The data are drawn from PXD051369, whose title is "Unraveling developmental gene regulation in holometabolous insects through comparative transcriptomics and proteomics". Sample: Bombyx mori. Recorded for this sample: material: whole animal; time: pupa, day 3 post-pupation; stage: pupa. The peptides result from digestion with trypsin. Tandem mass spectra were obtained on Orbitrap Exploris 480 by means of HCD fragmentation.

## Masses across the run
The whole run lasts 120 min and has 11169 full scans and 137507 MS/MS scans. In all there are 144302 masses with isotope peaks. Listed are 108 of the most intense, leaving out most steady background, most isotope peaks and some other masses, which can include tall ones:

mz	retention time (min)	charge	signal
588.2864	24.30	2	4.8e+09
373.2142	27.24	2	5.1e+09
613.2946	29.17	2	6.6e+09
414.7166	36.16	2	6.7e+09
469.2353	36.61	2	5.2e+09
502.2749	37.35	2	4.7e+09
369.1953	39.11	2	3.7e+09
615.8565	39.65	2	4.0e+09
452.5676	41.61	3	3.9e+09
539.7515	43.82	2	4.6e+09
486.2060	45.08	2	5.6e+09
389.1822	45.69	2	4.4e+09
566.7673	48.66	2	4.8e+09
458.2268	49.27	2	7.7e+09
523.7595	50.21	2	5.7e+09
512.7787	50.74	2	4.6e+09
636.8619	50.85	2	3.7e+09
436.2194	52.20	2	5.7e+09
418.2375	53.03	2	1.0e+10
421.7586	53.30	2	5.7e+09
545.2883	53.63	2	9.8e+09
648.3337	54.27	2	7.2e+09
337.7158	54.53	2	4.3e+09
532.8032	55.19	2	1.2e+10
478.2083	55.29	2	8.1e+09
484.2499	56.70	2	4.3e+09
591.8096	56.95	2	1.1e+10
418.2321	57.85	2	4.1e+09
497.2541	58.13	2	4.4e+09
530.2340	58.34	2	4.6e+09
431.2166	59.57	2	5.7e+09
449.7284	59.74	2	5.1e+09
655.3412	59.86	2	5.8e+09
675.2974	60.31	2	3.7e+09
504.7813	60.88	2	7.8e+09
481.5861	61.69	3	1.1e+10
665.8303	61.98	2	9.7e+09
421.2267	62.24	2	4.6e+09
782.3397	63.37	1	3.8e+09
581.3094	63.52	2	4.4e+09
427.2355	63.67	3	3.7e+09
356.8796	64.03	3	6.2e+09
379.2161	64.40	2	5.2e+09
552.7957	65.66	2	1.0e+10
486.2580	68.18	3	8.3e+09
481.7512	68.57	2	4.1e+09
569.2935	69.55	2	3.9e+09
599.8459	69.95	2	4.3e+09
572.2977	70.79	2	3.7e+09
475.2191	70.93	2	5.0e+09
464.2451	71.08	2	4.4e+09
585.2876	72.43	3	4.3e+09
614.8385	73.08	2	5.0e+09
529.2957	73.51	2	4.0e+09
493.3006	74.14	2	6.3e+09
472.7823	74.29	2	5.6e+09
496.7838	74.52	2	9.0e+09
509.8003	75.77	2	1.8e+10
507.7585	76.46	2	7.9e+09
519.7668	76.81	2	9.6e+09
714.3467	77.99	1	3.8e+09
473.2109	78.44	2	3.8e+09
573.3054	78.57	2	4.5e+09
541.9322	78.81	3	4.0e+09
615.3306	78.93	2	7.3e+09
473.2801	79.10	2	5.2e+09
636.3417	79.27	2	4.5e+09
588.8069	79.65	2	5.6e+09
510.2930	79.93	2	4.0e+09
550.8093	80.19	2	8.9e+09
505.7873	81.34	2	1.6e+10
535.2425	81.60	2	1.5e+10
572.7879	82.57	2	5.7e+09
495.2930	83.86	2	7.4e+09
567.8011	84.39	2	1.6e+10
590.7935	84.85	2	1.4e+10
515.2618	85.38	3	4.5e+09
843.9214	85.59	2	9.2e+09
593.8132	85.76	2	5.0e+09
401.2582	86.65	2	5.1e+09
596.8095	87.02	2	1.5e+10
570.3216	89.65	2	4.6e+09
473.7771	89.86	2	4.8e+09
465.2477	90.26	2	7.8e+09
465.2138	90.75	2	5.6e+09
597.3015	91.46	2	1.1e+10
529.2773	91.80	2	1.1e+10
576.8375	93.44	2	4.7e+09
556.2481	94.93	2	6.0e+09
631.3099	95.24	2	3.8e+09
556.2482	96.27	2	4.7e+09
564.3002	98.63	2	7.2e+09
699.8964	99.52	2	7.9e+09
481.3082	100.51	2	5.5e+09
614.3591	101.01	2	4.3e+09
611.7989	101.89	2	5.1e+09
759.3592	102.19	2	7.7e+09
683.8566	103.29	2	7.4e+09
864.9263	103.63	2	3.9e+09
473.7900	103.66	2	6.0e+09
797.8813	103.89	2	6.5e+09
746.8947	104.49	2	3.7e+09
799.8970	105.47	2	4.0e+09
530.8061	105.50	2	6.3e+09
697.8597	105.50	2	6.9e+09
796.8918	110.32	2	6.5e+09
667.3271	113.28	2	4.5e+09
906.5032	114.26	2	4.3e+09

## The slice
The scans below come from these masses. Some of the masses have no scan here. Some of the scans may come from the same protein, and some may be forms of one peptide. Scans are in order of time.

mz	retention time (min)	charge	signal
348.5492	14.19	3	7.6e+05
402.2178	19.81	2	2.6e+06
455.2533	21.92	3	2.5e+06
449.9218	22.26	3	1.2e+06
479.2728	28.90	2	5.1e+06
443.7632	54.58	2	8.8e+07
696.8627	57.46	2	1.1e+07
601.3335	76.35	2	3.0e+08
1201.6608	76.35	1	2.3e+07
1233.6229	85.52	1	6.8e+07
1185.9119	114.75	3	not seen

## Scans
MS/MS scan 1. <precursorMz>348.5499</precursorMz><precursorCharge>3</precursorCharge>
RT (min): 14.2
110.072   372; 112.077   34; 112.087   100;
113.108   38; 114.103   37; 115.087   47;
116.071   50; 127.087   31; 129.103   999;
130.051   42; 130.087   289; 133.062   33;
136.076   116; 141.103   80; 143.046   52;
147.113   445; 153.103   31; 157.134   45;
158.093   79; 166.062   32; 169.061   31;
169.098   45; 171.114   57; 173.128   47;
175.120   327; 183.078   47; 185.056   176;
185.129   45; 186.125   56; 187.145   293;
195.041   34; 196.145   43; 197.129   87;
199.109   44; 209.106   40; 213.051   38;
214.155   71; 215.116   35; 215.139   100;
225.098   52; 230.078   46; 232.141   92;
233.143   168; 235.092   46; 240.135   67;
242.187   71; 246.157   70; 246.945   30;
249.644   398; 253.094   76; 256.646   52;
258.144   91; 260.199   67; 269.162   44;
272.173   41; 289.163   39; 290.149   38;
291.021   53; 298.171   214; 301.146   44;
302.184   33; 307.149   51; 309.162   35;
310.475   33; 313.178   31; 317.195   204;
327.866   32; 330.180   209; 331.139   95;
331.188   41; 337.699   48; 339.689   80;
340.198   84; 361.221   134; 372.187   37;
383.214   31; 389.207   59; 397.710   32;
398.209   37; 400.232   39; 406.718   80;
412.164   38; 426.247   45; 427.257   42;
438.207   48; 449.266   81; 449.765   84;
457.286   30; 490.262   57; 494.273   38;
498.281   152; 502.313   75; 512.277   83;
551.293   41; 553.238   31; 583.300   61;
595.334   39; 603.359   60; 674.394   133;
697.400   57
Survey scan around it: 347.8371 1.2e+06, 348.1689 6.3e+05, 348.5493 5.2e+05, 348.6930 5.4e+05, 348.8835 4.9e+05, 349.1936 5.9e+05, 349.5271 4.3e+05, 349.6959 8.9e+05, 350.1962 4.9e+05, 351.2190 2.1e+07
Assignments:
ion	m/z
y1+	175.12
y2+	246.16
y3+	317.20
y4+	502.31
y5+	603.36
y5++	302.18
y6+	674.39
y6++	337.70
y1-NH3+	158.09
y8-H2O++	449.27
y8-NH3++	449.77
b2-NH3+	240.14
imm(R-NH3)	112.09
Interpretation: KQLATK[Carbamidomethyl]AAR, probability 40%; anything else, probability 60%

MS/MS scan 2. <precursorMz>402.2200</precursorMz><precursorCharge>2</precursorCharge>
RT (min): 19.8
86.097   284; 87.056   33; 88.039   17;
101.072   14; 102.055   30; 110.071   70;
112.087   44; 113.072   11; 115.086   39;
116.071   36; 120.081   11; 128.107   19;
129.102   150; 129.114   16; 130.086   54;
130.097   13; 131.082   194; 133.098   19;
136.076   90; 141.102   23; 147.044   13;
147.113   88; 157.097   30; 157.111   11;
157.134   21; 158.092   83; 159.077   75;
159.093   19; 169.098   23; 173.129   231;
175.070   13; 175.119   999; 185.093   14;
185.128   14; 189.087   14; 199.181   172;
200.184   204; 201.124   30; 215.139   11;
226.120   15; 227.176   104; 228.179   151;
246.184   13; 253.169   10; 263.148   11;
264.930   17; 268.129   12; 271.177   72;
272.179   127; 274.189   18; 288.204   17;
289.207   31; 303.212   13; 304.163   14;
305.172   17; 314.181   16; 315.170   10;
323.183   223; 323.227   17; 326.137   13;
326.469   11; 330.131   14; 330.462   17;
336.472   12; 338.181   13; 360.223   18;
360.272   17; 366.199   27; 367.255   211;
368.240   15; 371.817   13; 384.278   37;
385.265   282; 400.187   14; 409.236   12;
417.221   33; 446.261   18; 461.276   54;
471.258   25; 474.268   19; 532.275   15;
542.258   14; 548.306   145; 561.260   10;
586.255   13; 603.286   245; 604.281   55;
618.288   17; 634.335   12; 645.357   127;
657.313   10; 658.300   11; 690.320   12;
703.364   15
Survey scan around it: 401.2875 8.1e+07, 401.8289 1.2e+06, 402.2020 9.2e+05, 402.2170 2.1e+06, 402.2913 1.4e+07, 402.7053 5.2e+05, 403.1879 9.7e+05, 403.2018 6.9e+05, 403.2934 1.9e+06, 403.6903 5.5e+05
Assignments:
ion	m/z
y1+	147.11
y2+	246.18
y4+	360.22
y5+	461.28
y6+	548.31
y7+	645.36
y7++	323.18
b2+	159.08
b8+	657.31
y1-H2O+	129.10
y1-NH3+	130.09
y7-H2O++	314.18
a2+	131.08
Interpretation: SAPSTGGVK, probability 90%

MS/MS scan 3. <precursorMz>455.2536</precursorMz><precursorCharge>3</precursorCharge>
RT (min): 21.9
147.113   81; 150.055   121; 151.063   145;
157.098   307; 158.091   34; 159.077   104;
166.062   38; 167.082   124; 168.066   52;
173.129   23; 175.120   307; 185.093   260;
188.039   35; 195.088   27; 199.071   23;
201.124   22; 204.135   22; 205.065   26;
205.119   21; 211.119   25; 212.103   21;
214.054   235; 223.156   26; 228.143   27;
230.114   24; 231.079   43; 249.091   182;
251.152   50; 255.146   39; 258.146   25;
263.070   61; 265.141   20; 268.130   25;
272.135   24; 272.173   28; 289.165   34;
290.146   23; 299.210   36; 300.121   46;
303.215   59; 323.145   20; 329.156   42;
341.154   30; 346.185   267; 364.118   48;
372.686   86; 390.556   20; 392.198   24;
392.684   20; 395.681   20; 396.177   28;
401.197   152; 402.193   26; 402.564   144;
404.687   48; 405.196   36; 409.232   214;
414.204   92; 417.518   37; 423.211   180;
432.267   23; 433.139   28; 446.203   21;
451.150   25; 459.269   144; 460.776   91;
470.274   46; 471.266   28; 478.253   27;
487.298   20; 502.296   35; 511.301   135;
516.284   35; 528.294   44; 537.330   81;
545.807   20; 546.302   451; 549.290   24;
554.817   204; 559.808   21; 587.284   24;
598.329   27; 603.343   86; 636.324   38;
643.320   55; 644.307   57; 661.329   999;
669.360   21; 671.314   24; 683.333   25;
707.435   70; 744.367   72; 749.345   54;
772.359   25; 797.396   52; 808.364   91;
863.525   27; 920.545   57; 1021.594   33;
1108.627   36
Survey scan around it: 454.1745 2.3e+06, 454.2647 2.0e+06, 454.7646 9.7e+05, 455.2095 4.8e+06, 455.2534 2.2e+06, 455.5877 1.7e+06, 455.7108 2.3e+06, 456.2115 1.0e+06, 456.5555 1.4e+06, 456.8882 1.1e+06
Against scan 2, the neutral mass is about 560.31 Da heavier. Shared peaks include that scan's b2+. Moved by the same mass, divided by the ion's charge: that scan's y1+ to 707.44 (y5+ here), y4+ to 920.55 (y8+ here), y5+ to 1021.59 (y9+ here), y6+ to 1108.63 (y10+ here), y7++ to 603.34 (y11++ here).
Assignments:
ion	m/z
y1+	175.12
y3+	409.23
y3++	205.12
y4+	537.33
y5+	707.44
y7+	863.53
y7++	432.27
y8+	920.55
y8++	460.78
y9+	1021.59
y9++	511.30
y10+	1108.63
y10++	554.82
y11++	603.34
y11+++	402.56
b2+	159.08
y1-NH3+	158.09
y9-H2O++	502.30
y10-H2O++	545.81
y10-NH3++	546.30
Interpretation: SAPSTGGVK[Acetyl]KPHR, probability 90%

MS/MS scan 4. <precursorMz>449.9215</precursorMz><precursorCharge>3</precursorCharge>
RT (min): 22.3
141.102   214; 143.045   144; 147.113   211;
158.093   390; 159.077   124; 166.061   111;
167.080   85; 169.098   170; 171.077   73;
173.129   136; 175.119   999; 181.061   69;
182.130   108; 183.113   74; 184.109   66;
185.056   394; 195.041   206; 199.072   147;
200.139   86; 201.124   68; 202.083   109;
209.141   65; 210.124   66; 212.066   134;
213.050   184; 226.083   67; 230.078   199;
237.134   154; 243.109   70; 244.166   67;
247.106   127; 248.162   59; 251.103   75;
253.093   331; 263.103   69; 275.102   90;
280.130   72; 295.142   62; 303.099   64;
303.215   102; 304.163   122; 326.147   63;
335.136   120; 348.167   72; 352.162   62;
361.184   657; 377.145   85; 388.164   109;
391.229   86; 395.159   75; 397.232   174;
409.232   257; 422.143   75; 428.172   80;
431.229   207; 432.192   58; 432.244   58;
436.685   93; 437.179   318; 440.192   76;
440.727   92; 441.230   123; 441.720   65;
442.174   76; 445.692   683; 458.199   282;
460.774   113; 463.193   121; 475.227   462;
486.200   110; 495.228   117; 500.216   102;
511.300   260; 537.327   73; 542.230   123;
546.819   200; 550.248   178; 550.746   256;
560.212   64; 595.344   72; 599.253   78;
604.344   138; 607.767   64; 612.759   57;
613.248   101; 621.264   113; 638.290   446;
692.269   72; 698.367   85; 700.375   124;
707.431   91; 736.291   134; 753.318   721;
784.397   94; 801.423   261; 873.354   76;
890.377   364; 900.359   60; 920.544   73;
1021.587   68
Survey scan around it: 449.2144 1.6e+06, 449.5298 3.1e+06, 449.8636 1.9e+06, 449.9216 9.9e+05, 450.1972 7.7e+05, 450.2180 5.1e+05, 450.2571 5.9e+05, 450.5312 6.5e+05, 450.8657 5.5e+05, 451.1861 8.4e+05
Assignments:
ion	m/z
y1+	175.12
y3+	409.23
y4+	537.33
y5+	707.43
y8+	920.54
y8++	460.77
y9+	1021.59
y9++	511.30
y10++	546.82
y11++	595.34
y11+++	397.23
b2+	159.08
y1-NH3+	158.09
Interpretation: SAPATGGVK[Acetyl]KPHR, probability 85%; anything else, probability 15%

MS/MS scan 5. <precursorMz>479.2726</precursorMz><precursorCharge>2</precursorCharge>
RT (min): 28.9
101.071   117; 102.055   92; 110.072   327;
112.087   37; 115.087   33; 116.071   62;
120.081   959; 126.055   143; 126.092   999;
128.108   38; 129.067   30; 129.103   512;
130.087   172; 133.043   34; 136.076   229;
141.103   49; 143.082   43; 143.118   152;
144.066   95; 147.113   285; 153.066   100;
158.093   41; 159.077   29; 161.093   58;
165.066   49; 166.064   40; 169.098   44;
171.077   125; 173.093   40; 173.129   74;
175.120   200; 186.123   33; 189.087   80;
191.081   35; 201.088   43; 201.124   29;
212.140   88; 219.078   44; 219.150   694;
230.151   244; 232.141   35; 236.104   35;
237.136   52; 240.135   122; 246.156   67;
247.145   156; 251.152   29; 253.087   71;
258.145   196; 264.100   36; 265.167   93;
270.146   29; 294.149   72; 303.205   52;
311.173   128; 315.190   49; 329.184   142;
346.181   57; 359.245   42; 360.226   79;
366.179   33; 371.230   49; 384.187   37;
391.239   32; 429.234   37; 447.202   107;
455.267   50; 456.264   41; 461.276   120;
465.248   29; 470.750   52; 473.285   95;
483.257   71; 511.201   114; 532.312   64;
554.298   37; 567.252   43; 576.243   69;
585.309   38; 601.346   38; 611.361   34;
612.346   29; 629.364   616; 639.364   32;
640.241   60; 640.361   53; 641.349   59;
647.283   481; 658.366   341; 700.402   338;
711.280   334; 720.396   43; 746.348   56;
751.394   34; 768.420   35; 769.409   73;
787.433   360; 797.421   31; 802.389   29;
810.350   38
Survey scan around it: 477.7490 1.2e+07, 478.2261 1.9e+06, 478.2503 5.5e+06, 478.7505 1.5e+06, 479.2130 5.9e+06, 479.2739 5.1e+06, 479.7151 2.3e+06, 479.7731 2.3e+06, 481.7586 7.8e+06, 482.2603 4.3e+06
Assignments:
ion	m/z
y1+	147.11
y3+	303.21
y4+	360.23
y5+	461.28
y6+	532.31
y7+	629.36
y7++	315.19
y8+	700.40
y9+	787.43
b2+	258.15
b3+	329.18
y1-H2O+	129.10
y1-NH3+	130.09
b2-H2O+	240.14
b3-H2O+	311.17
a1+	143.12
a2+	230.15
PAT internal	270.15
PATGG internal	384.19
PATGGV internal	483.26
imm(K(ac)-NH3)	126.09
Interpretation: K[Acetyl]SAPATGGVK, probability 50%; [Acetyl]-KSAPATGGVK, probability 40%
These differ only in where the modification sits.

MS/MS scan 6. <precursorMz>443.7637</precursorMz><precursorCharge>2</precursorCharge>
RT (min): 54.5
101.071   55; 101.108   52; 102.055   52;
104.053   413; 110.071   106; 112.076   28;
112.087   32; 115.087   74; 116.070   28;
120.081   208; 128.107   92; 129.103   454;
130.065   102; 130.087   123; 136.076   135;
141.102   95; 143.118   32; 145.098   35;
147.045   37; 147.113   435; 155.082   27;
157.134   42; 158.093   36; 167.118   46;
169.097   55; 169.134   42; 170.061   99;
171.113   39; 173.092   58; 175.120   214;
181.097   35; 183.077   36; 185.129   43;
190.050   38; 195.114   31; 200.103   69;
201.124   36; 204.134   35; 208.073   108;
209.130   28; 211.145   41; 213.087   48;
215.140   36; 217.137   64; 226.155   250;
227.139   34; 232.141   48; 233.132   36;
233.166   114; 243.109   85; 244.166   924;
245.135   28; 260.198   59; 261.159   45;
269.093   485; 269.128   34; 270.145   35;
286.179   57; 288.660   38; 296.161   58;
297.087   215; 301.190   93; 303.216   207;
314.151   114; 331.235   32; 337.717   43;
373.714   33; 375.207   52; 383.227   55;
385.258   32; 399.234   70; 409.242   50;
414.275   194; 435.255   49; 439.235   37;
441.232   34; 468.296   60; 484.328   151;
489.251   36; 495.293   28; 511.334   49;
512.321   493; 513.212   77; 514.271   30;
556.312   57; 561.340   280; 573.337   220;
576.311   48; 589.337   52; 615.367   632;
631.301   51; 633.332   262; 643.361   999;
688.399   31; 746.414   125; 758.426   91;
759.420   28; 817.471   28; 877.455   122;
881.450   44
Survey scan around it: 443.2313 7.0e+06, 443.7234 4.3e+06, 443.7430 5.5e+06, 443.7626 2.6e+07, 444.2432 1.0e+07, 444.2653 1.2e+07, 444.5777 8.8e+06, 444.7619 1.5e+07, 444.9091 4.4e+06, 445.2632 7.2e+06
Assignments:
ion	m/z
y1+	147.11
y2+	244.17
y3+	375.21
y5+	589.34
y6+	688.40
b3+	399.23
b4+	512.32
b5+	643.36
y1-H2O+	129.10
y1-NH3+	130.09
y2-H2O+	226.16
y2-NH3+	227.14
b4-NH3+	495.29
a4+	484.33
a5+	615.37
p-NH3++	435.26
imm(K)	101.11
imm(M)	104.05
imm(R-NH3)	112.09
Interpretation: [Acetyl]-RVTIMPK, probability 85%; anything else, probability 15%

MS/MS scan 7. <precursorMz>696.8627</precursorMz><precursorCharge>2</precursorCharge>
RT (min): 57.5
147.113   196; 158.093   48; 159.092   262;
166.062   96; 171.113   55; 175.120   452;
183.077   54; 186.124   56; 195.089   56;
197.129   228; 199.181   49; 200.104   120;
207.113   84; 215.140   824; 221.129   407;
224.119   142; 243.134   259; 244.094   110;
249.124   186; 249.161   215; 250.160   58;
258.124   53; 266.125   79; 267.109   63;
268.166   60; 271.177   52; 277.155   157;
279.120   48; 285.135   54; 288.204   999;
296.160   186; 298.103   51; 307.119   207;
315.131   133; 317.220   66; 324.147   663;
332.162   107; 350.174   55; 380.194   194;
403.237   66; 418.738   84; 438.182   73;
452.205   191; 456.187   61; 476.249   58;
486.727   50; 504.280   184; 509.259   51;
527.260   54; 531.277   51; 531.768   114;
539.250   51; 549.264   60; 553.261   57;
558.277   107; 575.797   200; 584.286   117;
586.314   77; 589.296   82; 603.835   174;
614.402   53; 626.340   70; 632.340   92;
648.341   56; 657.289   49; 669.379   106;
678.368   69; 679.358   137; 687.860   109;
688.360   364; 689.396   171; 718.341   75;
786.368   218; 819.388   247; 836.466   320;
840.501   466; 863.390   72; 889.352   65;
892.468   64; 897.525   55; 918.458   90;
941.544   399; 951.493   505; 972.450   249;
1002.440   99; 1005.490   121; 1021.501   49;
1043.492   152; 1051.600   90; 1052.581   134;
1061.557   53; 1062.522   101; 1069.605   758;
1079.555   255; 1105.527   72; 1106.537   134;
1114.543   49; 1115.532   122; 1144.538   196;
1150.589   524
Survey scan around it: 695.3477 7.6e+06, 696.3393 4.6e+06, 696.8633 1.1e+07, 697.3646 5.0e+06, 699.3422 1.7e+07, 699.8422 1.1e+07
Assignments:
ion	m/z
y1+	175.12
y2+	288.20
y4+	504.28
y5+	689.40
y6+	836.47
y6++	418.74
y7+	951.49
y7++	476.25
y8+	1079.56
y9+	1150.59
y9++	575.80
y10++	632.34
b2+	243.13
b9+	1105.53
b9++	553.26
y1-NH3+	158.09
y2-NH3+	271.18
y8-NH3+	1062.52
y8-H2O++	531.28
y8-NH3++	531.77
b3-H2O+	296.16
b5-H2O+	539.25
a2+	215.14
p-H2O++	687.86
AQD internal	315.13
DFK[Carbamidomethyl]T internal	549.26
Interpretation: EIAQDFK[Carbamidomethyl]TDLR, probability 90%

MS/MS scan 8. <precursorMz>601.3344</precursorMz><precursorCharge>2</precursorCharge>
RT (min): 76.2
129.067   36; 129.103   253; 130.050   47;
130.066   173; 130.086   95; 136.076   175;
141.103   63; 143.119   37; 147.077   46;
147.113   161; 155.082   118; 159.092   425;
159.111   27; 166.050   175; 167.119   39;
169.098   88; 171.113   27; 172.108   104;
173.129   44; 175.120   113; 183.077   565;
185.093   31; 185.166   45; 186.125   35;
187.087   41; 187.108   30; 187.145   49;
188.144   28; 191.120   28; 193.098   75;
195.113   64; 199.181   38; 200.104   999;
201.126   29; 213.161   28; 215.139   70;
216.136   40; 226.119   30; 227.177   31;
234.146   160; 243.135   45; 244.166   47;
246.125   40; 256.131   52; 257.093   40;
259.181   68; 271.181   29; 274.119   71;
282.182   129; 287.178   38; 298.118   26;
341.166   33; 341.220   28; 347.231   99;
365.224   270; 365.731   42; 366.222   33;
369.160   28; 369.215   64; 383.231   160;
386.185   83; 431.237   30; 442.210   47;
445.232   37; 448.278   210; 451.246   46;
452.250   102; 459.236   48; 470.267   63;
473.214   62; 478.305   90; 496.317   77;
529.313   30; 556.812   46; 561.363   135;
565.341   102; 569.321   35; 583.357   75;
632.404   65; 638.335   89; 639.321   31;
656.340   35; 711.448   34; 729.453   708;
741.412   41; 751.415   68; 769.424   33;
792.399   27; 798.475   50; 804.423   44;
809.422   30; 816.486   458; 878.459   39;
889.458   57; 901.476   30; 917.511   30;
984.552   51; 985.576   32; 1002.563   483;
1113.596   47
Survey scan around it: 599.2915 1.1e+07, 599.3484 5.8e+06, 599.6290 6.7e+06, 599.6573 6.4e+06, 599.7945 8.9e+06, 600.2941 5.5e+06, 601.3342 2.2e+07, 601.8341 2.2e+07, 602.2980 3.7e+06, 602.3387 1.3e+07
Assignments:
ion	m/z
y1+	147.11
y2+	234.15
y3+	347.23
y4+	448.28
y5+	561.36
y6+	632.40
y7+	729.45
y8+	816.49
y9+	1002.56
b2+	200.10
b3+	386.19
b4+	473.21
y1-H2O+	129.10
y1-NH3+	130.09
y2-H2O+	216.14
y7-H2O+	711.45
y8-H2O+	798.48
y9-H2O+	984.55
y10-NH3+	1113.60
y10-H2O++	556.81
b2-NH3+	183.08
b3-NH3+	369.16
a2+	172.11
PA-CO internal	141.10
PA internal	169.10
IS-CO internal	173.13
SP internal	185.09
LT-CO internal	187.15
IS internal	201.13
LT internal	215.14
WS-CO internal	246.13
SPA internal	256.13
WS internal	274.12
PAL internal	282.18
SPAL internal	369.22
PALT internal	383.23
WSPA internal	442.21
PALTI internal	496.32
imm(W)	159.09
Interpretation: AQWSPALTISK, probability 99%

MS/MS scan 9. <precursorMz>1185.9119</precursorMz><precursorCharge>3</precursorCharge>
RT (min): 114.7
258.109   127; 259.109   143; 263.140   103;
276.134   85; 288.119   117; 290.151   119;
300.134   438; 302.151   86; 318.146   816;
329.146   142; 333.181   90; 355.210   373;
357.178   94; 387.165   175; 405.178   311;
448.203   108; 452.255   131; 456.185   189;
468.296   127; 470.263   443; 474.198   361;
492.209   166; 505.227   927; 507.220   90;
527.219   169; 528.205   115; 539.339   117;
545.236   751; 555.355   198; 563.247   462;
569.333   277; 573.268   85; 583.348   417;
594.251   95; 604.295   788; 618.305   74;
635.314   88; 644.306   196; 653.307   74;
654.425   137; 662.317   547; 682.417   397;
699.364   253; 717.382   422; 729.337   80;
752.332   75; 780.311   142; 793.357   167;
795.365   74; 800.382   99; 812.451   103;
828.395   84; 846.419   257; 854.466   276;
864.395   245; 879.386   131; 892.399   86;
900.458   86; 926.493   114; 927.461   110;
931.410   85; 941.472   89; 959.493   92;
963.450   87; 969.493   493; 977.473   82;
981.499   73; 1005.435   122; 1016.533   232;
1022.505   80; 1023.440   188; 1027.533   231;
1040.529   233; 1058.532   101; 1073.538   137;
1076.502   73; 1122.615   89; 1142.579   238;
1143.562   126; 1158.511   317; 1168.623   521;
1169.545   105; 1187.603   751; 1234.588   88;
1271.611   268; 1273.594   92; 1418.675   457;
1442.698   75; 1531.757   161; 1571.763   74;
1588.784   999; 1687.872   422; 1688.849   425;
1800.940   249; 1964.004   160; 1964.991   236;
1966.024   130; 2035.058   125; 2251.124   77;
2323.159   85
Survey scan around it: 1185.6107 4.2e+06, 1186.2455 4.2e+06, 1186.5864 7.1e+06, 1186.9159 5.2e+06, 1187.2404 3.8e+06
Assignments:
ion	m/z
y3+	355.21
y4+	468.30
y5+	539.34
y6+	699.36
y7+	812.45
y8+	926.49
y9+	1027.53
y10+	1142.58
y11+	1271.61
y12+	1418.68
y13+	1531.76
y14+	1588.78
y15+	1687.87
y16+	1800.94
y17+	1964.00
y18+	2035.06
y20+	2251.12
b2+	318.15
b3+	405.18
b4+	492.21
b5+	563.25
b6+	662.32
b7+	793.36
b8+	864.40
b9+	977.47
b11+	1234.59
y14-NH3+	1571.76
y19-H2O++	1073.54
b2-H2O+	300.13
b3-H2O+	387.17
b4-H2O+	474.20
b5-H2O+	545.24
b6-H2O+	644.31
a2+	290.15
QE internal	258.11
EAS internal	288.12
QEA internal	329.15
y17+ 13C	1964.99
Interpretation: [Acetyl]-FQSSAVMALQEASEAYLVGLFEDTNLC[Carbamidomethyl]AIHAK, probability 90%

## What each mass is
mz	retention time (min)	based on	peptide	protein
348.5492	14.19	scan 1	KQLATK[Carbamidomethyl]AAR (only a guess)	Histone H3 (Q2F687), if the peptide is right
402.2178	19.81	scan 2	SAPSTGGVK	Histone H3 (Q2F687)
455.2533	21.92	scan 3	SAPSTGGVK[Acetyl]KPHR	Histone H3 (Q2F687)
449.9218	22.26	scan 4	SAPATGGVK[Acetyl]KPHR	a variant or close relative of Histone H3 (Q2F687)
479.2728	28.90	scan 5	K[Acetyl]SAPATGGVK (site uncertain)	a variant or close relative of Histone H3 (Q2F687)
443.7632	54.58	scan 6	[Acetyl]-RVTIMPK	Histone H3 (Q2F687)
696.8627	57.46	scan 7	EIAQDFK[Carbamidomethyl]TDLR	Histone H3 (Q2F687)
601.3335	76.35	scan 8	AQWSPALTISK	E2 ubiquitin-conjugating enzyme (A0A8R2APC3)
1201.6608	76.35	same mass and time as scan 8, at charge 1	AQWSPALTISK	E2 ubiquitin-conjugating enzyme (A0A8R2APC3)
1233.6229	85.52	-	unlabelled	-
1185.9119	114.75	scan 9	[Acetyl]-FQSSAVMALQEASEAYLVGLFEDTNLC[Carbamidomethyl]AIHAK	a variant or close relative of Histone H3 (Q2F687)

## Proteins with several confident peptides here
- Scans 2, 3, 4, 5, 6, 7 and 9: 7 peptides of Histone H3 (778457, Q2F687) or of its close relatives. Scan 1 may belong here too.